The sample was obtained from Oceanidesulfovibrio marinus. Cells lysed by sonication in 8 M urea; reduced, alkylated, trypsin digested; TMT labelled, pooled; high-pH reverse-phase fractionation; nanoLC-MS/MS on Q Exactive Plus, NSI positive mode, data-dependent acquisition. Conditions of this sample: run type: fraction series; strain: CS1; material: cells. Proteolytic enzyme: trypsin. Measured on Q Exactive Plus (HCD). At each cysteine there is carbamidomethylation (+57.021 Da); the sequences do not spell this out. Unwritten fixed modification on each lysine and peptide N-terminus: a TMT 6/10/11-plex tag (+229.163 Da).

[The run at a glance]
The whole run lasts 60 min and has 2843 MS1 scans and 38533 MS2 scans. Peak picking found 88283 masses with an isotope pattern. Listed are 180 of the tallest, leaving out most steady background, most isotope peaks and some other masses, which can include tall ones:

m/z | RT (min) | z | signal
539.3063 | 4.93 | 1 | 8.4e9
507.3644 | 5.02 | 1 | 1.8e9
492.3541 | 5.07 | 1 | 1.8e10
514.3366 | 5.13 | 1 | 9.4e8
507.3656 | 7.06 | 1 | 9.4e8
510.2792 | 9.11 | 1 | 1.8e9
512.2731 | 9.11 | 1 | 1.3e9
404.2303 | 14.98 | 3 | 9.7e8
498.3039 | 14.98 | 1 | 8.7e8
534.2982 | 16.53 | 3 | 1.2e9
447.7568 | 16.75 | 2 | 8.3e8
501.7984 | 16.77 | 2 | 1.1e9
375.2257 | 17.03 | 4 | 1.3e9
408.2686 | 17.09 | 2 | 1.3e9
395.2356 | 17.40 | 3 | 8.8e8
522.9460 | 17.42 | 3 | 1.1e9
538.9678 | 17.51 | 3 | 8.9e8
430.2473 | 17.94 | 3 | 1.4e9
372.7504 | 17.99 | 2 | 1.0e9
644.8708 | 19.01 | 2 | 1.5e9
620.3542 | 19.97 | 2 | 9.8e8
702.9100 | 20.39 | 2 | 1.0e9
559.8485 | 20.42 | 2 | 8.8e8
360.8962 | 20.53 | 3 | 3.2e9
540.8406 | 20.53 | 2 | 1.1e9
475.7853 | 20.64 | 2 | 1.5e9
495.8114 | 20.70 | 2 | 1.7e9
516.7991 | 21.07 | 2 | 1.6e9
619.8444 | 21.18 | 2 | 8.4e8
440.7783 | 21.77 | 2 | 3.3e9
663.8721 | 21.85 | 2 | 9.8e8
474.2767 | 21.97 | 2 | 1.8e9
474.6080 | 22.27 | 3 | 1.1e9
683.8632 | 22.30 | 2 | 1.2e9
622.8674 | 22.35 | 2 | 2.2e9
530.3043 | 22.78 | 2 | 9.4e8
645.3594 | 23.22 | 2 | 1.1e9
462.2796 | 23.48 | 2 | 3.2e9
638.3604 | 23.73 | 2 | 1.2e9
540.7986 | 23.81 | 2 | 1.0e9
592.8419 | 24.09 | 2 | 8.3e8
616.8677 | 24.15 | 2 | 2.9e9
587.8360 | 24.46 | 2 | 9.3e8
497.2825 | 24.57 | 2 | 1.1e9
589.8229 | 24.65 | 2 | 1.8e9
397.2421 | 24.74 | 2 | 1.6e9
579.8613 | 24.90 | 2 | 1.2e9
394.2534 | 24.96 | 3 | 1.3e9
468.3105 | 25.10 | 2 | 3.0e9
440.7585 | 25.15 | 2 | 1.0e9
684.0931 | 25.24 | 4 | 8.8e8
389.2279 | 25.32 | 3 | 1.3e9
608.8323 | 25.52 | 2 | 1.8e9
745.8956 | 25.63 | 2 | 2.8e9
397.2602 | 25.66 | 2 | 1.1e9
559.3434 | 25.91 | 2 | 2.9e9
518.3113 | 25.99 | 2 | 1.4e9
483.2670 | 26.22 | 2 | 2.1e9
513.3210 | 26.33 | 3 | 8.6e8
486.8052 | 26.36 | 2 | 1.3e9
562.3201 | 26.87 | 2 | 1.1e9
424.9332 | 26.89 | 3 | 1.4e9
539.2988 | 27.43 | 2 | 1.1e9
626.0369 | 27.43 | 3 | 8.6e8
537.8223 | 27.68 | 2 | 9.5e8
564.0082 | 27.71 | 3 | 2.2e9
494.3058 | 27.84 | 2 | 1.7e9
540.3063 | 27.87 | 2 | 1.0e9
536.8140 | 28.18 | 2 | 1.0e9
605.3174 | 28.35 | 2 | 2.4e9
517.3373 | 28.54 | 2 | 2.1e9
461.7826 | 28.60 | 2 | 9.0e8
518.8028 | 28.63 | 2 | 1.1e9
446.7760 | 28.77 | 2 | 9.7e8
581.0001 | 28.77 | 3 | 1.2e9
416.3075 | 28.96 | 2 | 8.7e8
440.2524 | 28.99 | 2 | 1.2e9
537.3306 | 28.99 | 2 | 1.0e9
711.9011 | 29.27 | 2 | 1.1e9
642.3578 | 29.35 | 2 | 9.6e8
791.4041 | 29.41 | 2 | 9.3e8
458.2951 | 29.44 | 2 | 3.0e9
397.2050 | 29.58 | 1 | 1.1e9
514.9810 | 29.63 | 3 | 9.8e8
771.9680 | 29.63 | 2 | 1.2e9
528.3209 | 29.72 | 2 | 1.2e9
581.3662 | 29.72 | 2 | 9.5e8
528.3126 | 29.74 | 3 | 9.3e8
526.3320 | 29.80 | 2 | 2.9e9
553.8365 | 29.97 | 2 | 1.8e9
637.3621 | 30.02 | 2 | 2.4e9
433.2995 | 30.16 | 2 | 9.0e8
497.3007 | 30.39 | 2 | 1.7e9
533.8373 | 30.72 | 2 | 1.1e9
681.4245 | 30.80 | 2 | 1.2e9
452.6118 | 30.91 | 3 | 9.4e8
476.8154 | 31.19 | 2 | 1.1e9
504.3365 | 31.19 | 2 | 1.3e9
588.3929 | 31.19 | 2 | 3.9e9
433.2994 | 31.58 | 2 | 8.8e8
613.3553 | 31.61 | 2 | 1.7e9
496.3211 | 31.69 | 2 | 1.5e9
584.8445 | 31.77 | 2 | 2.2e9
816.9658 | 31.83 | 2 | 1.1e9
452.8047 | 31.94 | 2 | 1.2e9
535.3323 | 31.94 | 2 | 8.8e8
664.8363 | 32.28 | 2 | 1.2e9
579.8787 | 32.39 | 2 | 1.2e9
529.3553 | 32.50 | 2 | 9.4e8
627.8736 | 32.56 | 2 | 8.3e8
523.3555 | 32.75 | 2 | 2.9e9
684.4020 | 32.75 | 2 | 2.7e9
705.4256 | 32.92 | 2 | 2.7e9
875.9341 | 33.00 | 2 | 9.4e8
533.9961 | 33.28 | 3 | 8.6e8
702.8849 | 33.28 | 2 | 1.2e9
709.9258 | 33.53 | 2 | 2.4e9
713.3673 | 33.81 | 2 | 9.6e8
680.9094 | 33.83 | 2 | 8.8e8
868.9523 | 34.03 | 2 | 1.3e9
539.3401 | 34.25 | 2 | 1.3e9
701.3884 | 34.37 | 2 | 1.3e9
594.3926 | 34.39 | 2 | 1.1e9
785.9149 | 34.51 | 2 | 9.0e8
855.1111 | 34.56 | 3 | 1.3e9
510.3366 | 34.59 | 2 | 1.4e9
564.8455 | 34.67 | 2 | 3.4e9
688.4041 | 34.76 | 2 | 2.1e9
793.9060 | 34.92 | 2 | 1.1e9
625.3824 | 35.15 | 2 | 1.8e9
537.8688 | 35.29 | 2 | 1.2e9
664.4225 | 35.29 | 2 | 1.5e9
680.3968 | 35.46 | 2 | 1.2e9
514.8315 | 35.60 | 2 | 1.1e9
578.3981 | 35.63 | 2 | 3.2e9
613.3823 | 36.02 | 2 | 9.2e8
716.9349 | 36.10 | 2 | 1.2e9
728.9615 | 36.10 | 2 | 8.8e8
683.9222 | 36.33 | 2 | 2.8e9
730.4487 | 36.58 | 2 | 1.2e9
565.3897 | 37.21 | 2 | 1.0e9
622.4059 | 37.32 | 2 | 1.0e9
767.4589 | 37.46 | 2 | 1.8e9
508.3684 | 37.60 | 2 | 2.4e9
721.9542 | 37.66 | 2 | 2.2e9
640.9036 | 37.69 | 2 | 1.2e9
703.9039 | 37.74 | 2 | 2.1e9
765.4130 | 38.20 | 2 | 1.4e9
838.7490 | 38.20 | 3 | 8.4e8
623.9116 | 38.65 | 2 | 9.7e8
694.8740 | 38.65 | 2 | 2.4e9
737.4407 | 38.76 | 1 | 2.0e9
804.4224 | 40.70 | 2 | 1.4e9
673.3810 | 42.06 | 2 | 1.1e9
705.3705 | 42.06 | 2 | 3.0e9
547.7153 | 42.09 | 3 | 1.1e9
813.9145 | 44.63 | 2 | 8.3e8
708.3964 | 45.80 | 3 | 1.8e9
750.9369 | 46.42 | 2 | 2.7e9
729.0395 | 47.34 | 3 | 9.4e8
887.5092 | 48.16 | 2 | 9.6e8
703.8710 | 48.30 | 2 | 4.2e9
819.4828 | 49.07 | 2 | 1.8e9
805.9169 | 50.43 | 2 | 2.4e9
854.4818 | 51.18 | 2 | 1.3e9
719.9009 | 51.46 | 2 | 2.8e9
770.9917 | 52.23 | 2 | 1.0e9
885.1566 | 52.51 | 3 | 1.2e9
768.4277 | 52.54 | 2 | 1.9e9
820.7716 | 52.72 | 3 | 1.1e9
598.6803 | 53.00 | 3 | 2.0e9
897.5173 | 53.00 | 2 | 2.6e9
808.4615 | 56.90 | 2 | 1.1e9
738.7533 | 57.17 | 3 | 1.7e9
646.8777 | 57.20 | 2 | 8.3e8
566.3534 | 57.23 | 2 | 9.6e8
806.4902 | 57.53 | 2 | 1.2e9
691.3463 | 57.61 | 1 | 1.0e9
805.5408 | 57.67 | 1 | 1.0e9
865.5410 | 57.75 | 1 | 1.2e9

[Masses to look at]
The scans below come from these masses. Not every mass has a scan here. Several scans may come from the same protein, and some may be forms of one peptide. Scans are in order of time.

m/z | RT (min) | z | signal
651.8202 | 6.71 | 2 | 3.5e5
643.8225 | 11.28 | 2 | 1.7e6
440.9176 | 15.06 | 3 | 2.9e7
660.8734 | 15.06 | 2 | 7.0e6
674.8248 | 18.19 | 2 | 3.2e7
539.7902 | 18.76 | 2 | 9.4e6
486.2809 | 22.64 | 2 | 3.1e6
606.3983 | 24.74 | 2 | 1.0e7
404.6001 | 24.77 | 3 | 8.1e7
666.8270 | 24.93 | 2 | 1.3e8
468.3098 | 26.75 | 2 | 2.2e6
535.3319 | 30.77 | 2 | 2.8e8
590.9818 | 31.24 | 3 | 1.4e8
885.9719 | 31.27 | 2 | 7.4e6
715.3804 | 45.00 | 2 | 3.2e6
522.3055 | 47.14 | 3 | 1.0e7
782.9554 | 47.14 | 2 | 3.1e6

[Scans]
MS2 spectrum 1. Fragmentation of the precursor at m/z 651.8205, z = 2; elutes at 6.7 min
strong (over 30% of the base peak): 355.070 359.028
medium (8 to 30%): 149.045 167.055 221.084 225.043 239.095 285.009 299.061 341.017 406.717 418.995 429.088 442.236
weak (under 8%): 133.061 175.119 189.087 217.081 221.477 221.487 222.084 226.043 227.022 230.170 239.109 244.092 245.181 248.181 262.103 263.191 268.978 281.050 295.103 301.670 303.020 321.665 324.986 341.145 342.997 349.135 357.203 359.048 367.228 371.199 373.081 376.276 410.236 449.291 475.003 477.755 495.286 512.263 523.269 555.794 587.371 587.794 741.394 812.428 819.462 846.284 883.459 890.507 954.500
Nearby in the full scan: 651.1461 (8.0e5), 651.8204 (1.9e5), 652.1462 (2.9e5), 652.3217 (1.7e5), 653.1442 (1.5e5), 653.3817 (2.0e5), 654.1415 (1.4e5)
Candidate: HQM(+15.99)VAAASEN - probable, 90%
From: Methyl-accepting chemotaxis protein (E8L03_18995, A0ABX6NKY2)
Peak labels:
* 133.06 = y1
* 262.10 = y2
* 349.14 = y3
* 367.23 = b1
* 495.29 = b2
* 741.39 = b4
* 812.43 = b5
* 406.72 = b5++
* 883.46 = b6
* 442.24 = b6++
* 954.50 = b7
* 477.76 = b7++
* 244.09 = y2-H2O
* 819.46 = b6-CH4SO
* 890.51 = b7-CH4SO
* 512.26 = b8-H2O++
* 230.17 = cleaved tag

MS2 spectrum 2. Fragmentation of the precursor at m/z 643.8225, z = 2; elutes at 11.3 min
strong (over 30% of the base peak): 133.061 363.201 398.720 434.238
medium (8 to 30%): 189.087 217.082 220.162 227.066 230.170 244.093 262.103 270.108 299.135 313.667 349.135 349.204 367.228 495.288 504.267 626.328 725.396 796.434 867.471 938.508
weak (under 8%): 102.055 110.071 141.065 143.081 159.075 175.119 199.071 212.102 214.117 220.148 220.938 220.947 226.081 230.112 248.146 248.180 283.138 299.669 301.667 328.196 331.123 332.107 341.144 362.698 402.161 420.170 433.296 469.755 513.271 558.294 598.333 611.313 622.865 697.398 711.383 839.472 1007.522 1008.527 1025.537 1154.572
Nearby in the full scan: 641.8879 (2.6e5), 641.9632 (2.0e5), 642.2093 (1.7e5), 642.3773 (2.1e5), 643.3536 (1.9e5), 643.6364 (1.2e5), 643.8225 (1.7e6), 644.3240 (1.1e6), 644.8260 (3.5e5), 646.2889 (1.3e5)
Relative to scan 1, this peptide measures about 16.00 Da lighter. Recurring here: scan 1's b1, b2, y1, y2 and y3. Moved by the same mass, divided by the ion's charge: that scan's b4 to 725.40, b5 to 796.43, b5++ to 398.72, b6 to 867.47, b6++ to 434.24.
Candidate: HQMVAAASEN - confident, 99%
From: Methyl-accepting chemotaxis protein (E8L03_18995, A0ABX6NKY2)
Peak labels:
* 133.06 = y1
* 262.10 = y2
* 349.14 = y3
* 420.17 = y4
* 367.23 = b1
* 495.29 = b2
* 626.33 = b3
* 725.40 = b4
* 796.43 = b5
* 398.72 = b5++
* 867.47 = b6
* 434.24 = b6++
* 938.51 = b7
* 469.76 = b7++
* 1025.54 = b8
* 513.27 = b8++
* 1154.57 = b9
* 244.09 = y2-H2O
* 331.12 = y3-H2O
* 332.11 = y3-NH3
* 402.16 = y4-H2O
* 1007.52 = b8-H2O
* 504.27 = b8-H2O++
* 598.33 = a3
* 697.40 = a4
* 839.47 = a6
* 141.07 = int(AS-H2O)
* 143.08 = int(AA)
* 159.08 = int(AS)
* 189.09 = int(SE-CO)
* 199.07 = int(SE-H2O)
* 212.10 = int(AAS-H2O)
* 214.12 = int(AAA)
* 217.08 = int(SE)
* 230.11 = int(AAS)
* 102.06 = immonium E
* 110.07 = immonium H
* 230.17 = cleaved tag
* 1008.53 = b8-H2O M+1

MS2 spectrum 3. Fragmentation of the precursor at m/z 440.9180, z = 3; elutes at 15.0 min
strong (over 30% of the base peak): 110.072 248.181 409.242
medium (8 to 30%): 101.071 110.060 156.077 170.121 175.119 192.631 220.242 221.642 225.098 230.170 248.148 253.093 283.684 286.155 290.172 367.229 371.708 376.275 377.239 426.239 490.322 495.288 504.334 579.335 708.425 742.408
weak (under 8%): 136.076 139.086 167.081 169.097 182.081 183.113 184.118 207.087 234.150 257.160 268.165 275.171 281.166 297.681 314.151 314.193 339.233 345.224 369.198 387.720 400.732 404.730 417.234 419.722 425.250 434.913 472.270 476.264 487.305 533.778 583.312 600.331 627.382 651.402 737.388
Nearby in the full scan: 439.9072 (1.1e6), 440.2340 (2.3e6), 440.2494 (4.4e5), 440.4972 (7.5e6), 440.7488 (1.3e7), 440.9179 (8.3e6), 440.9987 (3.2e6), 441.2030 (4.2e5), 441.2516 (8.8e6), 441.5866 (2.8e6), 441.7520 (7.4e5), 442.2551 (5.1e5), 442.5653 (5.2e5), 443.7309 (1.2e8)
Candidate: FIHDHPAVR - confident, 99%
From: Type I-C CRISPR-associated protein Cas8c/Csd1 (cas8c, A0ABX6NI11)
Peak labels:
* 175.12 = y1
* 345.22 = y3
* 221.64 = y4++
* 579.34 = y5
* 290.17 = y5++
* 377.24 = b1
* 490.32 = b2
* 627.38 = b3
* 314.19 = b3++
* 742.41 = b4
* 371.71 = b4++
* 257.16 = y2-NH3
* 425.25 = y4-NH3
* 434.91 = parent-H2O+++
* 268.17 = int(PAV)
* 110.07 = immonium H
* 230.17 = cleaved tag

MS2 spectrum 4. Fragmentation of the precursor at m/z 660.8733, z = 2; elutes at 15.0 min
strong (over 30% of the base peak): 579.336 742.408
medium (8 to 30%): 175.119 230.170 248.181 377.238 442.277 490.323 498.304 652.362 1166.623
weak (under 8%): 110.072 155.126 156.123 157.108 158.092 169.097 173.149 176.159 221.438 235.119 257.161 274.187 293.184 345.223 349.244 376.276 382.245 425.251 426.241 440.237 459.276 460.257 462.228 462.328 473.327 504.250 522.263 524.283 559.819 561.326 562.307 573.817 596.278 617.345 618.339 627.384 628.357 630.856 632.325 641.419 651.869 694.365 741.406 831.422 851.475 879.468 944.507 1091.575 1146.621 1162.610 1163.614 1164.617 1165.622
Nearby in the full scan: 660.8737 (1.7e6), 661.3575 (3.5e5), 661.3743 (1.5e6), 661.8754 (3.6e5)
The same neutral mass as scan 3, in a different charge state and at about the same time. Shared peaks include scan 3's b1, b2, b3, b4, y1, y3 and y5.
Candidate: FIHDHPAVR - confident, 99%
From: Type I-C CRISPR-associated protein Cas8c/Csd1 (cas8c, A0ABX6NI11)
Peak labels:
* 175.12 = y1
* 274.19 = y2
* 345.22 = y3
* 442.28 = y4
* 579.34 = y5
* 694.37 = y6
* 831.42 = y7
* 944.51 = y8
* 377.24 = b1
* 490.32 = b2
* 627.38 = b3
* 742.41 = b4
* 879.47 = b5
* 440.24 = b5++
* 524.28 = b7++
* 1146.62 = b8
* 573.82 = b8++
* 157.11 = y1-H2O
* 158.09 = y1-NH3
* 257.16 = y2-NH3
* 425.25 = y4-NH3
* 562.31 = y5-NH3
* 349.24 = a1
* 462.33 = a2
* 851.48 = a5
* 651.87 = parent-H2O++
* 652.36 = parent-NH3++
* 169.10 = int(PA)
* 235.12 = int(HP)
* 110.07 = immonium H
* 230.17 = cleaved tag

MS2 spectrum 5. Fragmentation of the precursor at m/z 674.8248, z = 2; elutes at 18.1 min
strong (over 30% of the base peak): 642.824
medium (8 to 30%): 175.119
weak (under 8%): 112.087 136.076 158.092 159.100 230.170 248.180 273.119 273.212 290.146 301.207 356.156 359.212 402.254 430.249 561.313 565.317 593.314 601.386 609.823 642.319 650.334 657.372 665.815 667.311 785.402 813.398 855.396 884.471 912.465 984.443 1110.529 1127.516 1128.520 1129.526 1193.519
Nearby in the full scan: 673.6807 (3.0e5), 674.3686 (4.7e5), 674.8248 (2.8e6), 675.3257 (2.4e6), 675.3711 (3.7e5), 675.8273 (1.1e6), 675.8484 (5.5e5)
Candidate: AEYGYVM(+15.99)DR - confident, 99%
From: Type I-C CRISPR-associated protein Cas8c/Csd1 (cas8c, A0ABX6NI11)
Peak labels:
* 175.12 = y1
* 290.15 = y2
* 301.21 = b1
* 430.25 = b2
* 593.31 = b3
* 650.33 = b4
* 813.40 = b5
* 912.47 = b6
* 158.09 = y1-NH3
* 273.12 = y2-NH3
* 855.40 = y7-CH4SO
* 984.44 = y8-CH4SO
* 1110.53 = b8-CH4SO
* 273.21 = a1
* 402.25 = a2
* 565.32 = a3
* 785.40 = a5
* 884.47 = a6
* 642.82 = parent-CH4SO++
* 665.82 = parent-H2O++
* 112.09 = immonium R-NH3
* 136.08 = immonium Y
* 230.17 = cleaved tag

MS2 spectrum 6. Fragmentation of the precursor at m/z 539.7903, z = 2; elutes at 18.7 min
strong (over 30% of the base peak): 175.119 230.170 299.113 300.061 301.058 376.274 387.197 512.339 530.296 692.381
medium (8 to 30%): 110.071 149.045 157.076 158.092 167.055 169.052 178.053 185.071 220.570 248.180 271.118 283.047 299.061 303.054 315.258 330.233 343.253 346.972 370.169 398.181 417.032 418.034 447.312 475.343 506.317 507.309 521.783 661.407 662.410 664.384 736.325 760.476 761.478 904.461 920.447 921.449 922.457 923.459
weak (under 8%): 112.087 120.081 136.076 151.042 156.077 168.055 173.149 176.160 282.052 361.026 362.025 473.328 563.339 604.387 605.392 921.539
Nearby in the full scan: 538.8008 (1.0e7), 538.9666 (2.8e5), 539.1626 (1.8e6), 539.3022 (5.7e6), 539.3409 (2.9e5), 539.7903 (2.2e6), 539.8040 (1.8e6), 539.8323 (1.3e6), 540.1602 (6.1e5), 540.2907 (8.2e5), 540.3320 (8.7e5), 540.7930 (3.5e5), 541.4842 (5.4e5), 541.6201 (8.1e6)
Candidate: LYGEPDR - probable, 95%
From: Type I-C CRISPR-associated protein Cas8c/Csd1 (cas8c, A0ABX6NI11)
Peak labels:
* 175.12 = y1
* 387.20 = y3
* 736.33 = y6
* 343.25 = b1
* 506.32 = b2
* 563.34 = b3
* 692.38 = b4
* 904.46 = b6
* 158.09 = y1-NH3
* 370.17 = y3-NH3
* 315.26 = a1
* 664.38 = a4
* 112.09 = immonium R-NH3
* 136.08 = immonium Y
* 230.17 = cleaved tag

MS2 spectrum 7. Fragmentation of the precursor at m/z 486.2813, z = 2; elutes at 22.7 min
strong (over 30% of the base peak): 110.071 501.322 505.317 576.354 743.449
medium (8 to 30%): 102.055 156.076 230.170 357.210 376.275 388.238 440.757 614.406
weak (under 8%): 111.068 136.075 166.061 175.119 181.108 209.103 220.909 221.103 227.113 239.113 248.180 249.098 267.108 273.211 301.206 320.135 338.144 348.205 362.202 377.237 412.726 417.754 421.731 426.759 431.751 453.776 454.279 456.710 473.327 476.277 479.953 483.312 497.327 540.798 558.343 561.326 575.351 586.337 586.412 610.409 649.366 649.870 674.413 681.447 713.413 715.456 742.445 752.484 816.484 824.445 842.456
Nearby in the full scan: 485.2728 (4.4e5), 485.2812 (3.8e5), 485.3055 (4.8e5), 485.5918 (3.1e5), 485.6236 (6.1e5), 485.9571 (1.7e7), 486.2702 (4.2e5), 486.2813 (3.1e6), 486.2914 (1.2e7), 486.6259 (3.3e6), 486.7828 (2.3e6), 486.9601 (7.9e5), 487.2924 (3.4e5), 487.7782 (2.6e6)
Candidate: M(+15.99)ALLAAH - possible, 40%
From: Type I-C CRISPR-associated protein Cas8c/Csd1 (cas8c, A0ABX6NI11), if the peptide is right
Peak labels:
* 156.08 = y1
* 227.11 = y2
* 561.33 = b3
* 674.41 = b4
* 816.48 = b6
* 209.10 = y2-H2O
* 497.33 = b3-CH4SO
* 610.41 = b4-CH4SO
* 681.45 = b5-CH4SO
* 752.48 = b6-CH4SO
* 454.28 = parent-CH4SO++
* 110.07 = immonium H
* 230.17 = cleaved tag

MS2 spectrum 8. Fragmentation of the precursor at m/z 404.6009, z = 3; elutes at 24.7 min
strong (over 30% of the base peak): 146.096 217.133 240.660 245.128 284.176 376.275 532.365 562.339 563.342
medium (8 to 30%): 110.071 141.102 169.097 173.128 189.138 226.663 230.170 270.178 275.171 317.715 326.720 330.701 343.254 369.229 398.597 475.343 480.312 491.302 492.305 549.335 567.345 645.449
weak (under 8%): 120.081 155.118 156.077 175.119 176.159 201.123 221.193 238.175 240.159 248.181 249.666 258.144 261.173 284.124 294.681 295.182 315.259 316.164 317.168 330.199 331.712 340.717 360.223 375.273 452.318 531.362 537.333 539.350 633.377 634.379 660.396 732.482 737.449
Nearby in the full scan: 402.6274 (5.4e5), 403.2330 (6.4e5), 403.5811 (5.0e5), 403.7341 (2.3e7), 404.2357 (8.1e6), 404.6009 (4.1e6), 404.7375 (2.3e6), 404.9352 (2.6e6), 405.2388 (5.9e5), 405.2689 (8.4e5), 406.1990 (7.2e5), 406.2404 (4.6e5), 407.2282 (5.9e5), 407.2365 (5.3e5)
Candidate: LHSLGVK - confident, 99%
From: Fe-S-containing hydro-lyase (DQK91_21625, A0A6P1ZAK1)
Peak labels:
* 376.28 = y1
* 475.34 = y2
* 238.18 = y2++
* 532.37 = y3
* 645.45 = y4
* 732.48 = y5
* 343.25 = b1
* 480.31 = b2
* 240.66 = b2++
* 567.35 = b3
* 284.18 = b3++
* 340.72 = b4++
* 737.45 = b5
* 369.23 = b5++
* 549.34 = b3-H2O
* 275.17 = b3-H2O++
* 331.71 = b4-H2O++
* 360.22 = b5-H2O++
* 315.26 = a1
* 452.32 = a2
* 539.35 = a3
* 398.60 = parent-H2O+++
* 173.13 = int(SL-CO)
* 201.12 = int(SL)
* 258.14 = int(SLG)
* 270.18 = int(LGV)
* 110.07 = immonium H
* 230.17 = cleaved tag

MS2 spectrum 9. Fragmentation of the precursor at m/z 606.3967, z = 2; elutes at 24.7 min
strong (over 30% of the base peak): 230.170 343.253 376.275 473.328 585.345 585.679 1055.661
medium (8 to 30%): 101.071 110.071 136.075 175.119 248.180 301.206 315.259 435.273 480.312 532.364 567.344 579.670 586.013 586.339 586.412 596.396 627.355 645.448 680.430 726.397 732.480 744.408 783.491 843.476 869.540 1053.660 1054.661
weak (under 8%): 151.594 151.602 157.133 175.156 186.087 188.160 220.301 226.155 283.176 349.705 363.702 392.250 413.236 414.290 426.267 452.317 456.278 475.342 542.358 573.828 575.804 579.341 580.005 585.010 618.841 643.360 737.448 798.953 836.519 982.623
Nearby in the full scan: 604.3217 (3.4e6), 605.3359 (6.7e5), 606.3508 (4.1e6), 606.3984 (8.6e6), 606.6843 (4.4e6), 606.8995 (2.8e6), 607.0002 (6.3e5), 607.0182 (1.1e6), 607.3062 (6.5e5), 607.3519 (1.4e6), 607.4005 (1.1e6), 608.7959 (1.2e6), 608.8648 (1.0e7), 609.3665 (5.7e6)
The same neutral mass as scan 8, at another charge and at about the same time. Shared peaks include scan 8's b2, b3, b5, y1, y2, y3, y4 and y5.
Candidate: LHSLGVK - confident, 99%
From: Fe-S-containing hydro-lyase (DQK91_21625, A0A6P1ZAK1)
Peak labels:
* 376.28 = y1
* 475.34 = y2
* 532.36 = y3
* 645.45 = y4
* 732.48 = y5
* 869.54 = y6
* 435.27 = y6++
* 343.25 = b1
* 480.31 = b2
* 567.34 = b3
* 680.43 = b4
* 737.45 = b5
* 836.52 = b6
* 426.27 = y6-H2O++
* 315.26 = a1
* 452.32 = a2
* 110.07 = immonium H
* 230.17 = cleaved tag

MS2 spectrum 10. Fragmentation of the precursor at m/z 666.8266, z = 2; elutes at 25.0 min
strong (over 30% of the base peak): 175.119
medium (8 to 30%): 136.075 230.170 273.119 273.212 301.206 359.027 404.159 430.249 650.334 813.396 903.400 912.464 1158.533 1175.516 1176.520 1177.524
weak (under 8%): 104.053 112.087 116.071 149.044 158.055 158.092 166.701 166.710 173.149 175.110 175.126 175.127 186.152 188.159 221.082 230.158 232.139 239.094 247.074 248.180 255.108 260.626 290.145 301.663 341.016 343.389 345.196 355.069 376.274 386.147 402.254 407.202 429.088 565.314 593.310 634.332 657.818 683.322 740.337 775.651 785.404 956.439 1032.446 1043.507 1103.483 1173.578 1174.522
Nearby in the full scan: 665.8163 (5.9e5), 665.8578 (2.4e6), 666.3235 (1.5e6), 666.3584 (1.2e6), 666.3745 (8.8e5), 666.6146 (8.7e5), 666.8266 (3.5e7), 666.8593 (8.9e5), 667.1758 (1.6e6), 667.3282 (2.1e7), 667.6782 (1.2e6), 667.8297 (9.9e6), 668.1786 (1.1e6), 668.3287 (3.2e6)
Relative to scan 5, this peptide measures about 16.00 Da lighter. The peaks in common include scan 5's b1, b2, b3, b4, b5, b6, y1 and y2.
Candidate: AEYGYVMDR - confident, 99%
From: Type I-C CRISPR-associated protein Cas8c/Csd1 (cas8c, A0ABX6NI11)
Peak labels:
* 175.12 = y1
* 290.15 = y2
* 683.32 = y5
* 740.34 = y6
* 903.40 = y7
* 1032.45 = y8
* 301.21 = b1
* 430.25 = b2
* 593.31 = b3
* 650.33 = b4
* 813.40 = b5
* 912.46 = b6
* 1043.51 = b7
* 1158.53 = b8
* 158.09 = y1-NH3
* 273.12 = y2-NH3
* 404.16 = y3-NH3
* 273.21 = a1
* 402.25 = a2
* 565.31 = a3
* 785.40 = a5
* 657.82 = parent-H2O++
* 247.07 = int(MD)
* 104.05 = immonium M
* 112.09 = immonium R-NH3
* 136.08 = immonium Y
* 230.17 = cleaved tag

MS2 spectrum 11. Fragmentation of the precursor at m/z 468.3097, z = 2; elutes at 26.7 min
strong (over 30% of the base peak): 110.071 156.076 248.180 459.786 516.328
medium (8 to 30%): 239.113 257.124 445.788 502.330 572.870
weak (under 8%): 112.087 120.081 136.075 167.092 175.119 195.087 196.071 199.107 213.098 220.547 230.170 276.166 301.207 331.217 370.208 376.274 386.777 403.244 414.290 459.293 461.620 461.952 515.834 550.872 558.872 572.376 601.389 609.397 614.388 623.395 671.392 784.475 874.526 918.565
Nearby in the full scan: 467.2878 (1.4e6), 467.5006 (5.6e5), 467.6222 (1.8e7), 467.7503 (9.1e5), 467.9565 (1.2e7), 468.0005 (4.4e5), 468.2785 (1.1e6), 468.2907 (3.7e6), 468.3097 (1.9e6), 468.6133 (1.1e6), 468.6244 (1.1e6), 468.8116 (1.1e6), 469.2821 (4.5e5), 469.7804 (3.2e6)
Candidate: no peptide assigned

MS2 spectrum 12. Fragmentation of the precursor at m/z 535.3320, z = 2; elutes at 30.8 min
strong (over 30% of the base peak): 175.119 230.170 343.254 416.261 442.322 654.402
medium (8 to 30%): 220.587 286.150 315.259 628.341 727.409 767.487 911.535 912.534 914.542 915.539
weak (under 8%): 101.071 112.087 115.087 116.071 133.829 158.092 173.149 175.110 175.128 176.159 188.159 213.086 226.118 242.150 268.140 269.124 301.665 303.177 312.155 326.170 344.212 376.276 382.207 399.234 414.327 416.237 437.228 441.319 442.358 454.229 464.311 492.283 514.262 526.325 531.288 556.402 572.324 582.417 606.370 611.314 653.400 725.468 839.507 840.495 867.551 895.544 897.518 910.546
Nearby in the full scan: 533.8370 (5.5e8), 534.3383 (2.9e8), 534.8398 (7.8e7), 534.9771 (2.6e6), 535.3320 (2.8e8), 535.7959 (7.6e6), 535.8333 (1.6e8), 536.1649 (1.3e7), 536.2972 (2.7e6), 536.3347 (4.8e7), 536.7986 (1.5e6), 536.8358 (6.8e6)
Candidate: LVPDIQR - confident, 99%
From: Methyl-accepting chemotaxis protein (E8L03_18995, A0ABX6NKY2)
Peak labels:
* 175.12 = y1
* 303.18 = y2
* 416.26 = y3
* 531.29 = y4
* 628.34 = y5
* 727.41 = y6
* 343.25 = b1
* 442.32 = b2
* 654.40 = b4
* 767.49 = b5
* 895.54 = b6
* 158.09 = y1-NH3
* 286.15 = y2-NH3
* 399.23 = y3-NH3
* 514.26 = y4-NH3
* 611.31 = y5-NH3
* 315.26 = a1
* 414.33 = a2
* 867.55 = a6
* 526.33 = parent-H2O++
* 213.09 = int(PD)
* 242.15 = int(IQ)
* 312.16 = int(VPD)
* 326.17 = int(PDI)
* 454.23 = int(PDIQ)
* 101.07 = immonium Q
* 112.09 = immonium R-NH3
* 230.17 = cleaved tag

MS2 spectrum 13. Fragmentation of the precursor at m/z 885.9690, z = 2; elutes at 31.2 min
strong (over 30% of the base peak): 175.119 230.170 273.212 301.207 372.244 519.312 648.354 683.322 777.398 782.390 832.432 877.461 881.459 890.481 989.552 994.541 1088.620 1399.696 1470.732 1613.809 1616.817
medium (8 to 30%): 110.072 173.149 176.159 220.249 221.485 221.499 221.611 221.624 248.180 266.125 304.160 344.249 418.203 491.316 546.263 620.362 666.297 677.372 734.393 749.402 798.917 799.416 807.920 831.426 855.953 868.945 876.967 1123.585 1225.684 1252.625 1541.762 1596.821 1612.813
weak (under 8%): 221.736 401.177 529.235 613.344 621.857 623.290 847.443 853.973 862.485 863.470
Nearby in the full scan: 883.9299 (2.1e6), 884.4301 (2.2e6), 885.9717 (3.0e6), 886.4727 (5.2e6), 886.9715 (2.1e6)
Candidate: AAFEEIVVHQNER - confident, 99%
From: Methyl-accepting chemotaxis protein (E8L03_18995, A0ABX6NKY2)
Peak labels:
* 175.12 = y1
* 304.16 = y2
* 418.20 = y3
* 546.26 = y4
* 683.32 = y5
* 782.39 = y6
* 881.46 = y7
* 994.54 = y8
* 1123.59 = y9
* 1252.63 = y10
* 1399.70 = y11
* 1470.73 = y12
* 301.21 = b1
* 372.24 = b2
* 519.31 = b3
* 648.35 = b4
* 777.40 = b5
* 890.48 = b6
* 989.55 = b7
* 1088.62 = b8
* 1225.68 = b9
* 613.34 = b9++
* 677.37 = b10++
* 734.39 = b11++
* 1596.82 = b12
* 798.92 = b12++
* 401.18 = y3-NH3
* 529.24 = y4-NH3
* 666.30 = y5-NH3
* 273.21 = a1
* 344.25 = a2
* 491.32 = a3
* 620.36 = a4
* 749.40 = a5
* 862.49 = a6
* 876.97 = parent-H2O++
* 877.46 = parent-NH3++
* 266.13 = int(HQ)
* 110.07 = immonium H
* 230.17 = cleaved tag
* 799.42 = b12++ M+1

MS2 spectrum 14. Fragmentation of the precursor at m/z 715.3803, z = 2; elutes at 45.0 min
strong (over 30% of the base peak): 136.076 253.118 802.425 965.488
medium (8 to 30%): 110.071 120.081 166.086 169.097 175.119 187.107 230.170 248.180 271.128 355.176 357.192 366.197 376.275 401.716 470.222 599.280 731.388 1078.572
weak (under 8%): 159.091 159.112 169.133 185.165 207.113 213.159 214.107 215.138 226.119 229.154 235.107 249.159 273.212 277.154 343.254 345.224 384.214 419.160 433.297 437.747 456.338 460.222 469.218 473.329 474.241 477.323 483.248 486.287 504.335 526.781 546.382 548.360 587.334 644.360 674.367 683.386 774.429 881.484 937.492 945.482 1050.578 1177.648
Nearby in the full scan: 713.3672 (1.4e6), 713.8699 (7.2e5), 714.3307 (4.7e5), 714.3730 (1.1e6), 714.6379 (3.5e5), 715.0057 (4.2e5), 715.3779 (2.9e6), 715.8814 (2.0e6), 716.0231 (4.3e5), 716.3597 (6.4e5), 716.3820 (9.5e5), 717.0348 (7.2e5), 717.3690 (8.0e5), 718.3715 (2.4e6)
Candidate: GAQTSGAYIVSF - confident, 99%
From: Type I-C CRISPR-associated protein Cas8c/Csd1 (cas8c, A0ABX6NI11)
Peak labels:
* 166.09 = y1
* 253.12 = y2
* 486.29 = b3
* 587.33 = b4
* 674.37 = b5
* 731.39 = b6
* 802.43 = b7
* 965.49 = b8
* 1078.57 = b9
* 1177.65 = b10
* 235.11 = y2-H2O
* 774.43 = a7
* 937.49 = a8
* 1050.58 = a9
* 159.11 = int(VS-CO)
* 169.10 = int(VS-H2O)
* 185.17 = int(IV-CO)
* 187.11 = int(VS)
* 213.16 = int(IV)
* 249.16 = int(YI-CO)
* 277.15 = int(YI)
* 120.08 = immonium F
* 136.08 = immonium Y
* 230.17 = cleaved tag

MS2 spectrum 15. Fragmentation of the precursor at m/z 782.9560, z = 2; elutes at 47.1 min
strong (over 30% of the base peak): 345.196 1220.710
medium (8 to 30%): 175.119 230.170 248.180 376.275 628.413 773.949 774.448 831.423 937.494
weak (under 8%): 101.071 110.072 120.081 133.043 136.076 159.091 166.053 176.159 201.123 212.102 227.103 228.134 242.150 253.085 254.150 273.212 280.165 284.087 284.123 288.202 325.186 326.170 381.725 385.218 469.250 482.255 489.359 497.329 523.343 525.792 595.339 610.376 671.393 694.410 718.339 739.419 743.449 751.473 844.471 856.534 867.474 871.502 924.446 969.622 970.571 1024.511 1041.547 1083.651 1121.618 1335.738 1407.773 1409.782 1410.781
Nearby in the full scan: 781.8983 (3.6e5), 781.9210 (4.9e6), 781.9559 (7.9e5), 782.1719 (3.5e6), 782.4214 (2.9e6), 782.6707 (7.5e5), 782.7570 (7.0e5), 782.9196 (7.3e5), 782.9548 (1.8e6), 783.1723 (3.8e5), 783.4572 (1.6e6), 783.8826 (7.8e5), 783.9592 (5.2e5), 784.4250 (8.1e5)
Candidate: N(+0.98)HLVQDILNLR - confident, 99%
From: Methyl-accepting chemotaxis protein (E8L03_18995, A0ABX6NKY2)
Peak labels:
* 175.12 = y1
* 288.20 = y2
* 628.41 = y5
* 871.50 = y7
* 970.57 = y8
* 1083.65 = y9
* 1220.71 = y10
* 345.20 = b1
* 482.26 = b2
* 595.34 = b3
* 694.41 = b4
* 937.49 = b6
* 469.25 = b6++
* 525.79 = b7++
* 385.22 = y3-NH3
* 773.95 = parent-H2O++
* 774.45 = parent-NH3++
* 228.13 = int(VQ)
* 101.07 = immonium Q
* 110.07 = immonium H
* 230.17 = cleaved tag

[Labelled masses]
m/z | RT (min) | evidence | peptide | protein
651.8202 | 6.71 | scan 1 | HQM(+15.99)VAAASEN | Methyl-accepting chemotaxis protein (A0ABX6NKY2)
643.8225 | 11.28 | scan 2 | HQMVAAASEN | Methyl-accepting chemotaxis protein (A0ABX6NKY2)
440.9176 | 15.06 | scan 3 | FIHDHPAVR | cas8c
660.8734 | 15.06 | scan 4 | FIHDHPAVR | cas8c
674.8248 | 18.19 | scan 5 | AEYGYVM(+15.99)DR | cas8c
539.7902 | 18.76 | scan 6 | LYGEPDR | cas8c
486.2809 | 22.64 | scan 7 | M(+15.99)ALLAAH (only a guess) | cas8c, if the peptide is right
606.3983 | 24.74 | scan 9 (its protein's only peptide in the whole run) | LHSLGVK | Fe-S-containing hydro-lyase (A0A6P1ZAK1) (rests on one peptide)
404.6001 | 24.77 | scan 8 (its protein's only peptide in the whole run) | LHSLGVK | Fe-S-containing hydro-lyase (A0A6P1ZAK1) (rests on one peptide)
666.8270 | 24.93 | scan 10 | AEYGYVMDR | cas8c
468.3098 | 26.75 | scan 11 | unknown | -
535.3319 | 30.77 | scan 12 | LVPDIQR | Methyl-accepting chemotaxis protein (A0ABX6NKY2)
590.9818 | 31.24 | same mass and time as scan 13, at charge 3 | AAFEEIVVHQNER | Methyl-accepting chemotaxis protein (A0ABX6NKY2)
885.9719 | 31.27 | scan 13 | AAFEEIVVHQNER | Methyl-accepting chemotaxis protein (A0ABX6NKY2)
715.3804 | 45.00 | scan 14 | GAQTSGAYIVSF | cas8c
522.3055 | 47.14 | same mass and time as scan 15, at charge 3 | N(+0.98)HLVQDILNLR | Methyl-accepting chemotaxis protein (A0ABX6NKY2)
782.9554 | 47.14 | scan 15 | N(+0.98)HLVQDILNLR | Methyl-accepting chemotaxis protein (A0ABX6NKY2)

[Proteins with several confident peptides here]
- Scans 1, 2, 12, 13 and 15: 4 peptides of Methyl-accepting chemotaxis protein (E8L03_18995, A0ABX6NKY2). These scans cover residues 102-111, 117-140 and 531-537 of its 659 residues.
- Scans 3, 4, 5, 6, 10 and 14: 4 peptides of Type I-C CRISPR-associated protein Cas8c/Csd1 (cas8c, A0ABX6NI11). These scans cover residues 166-181, 221-232 and 560-568 of its 623 residues. Scan 7 may belong here too.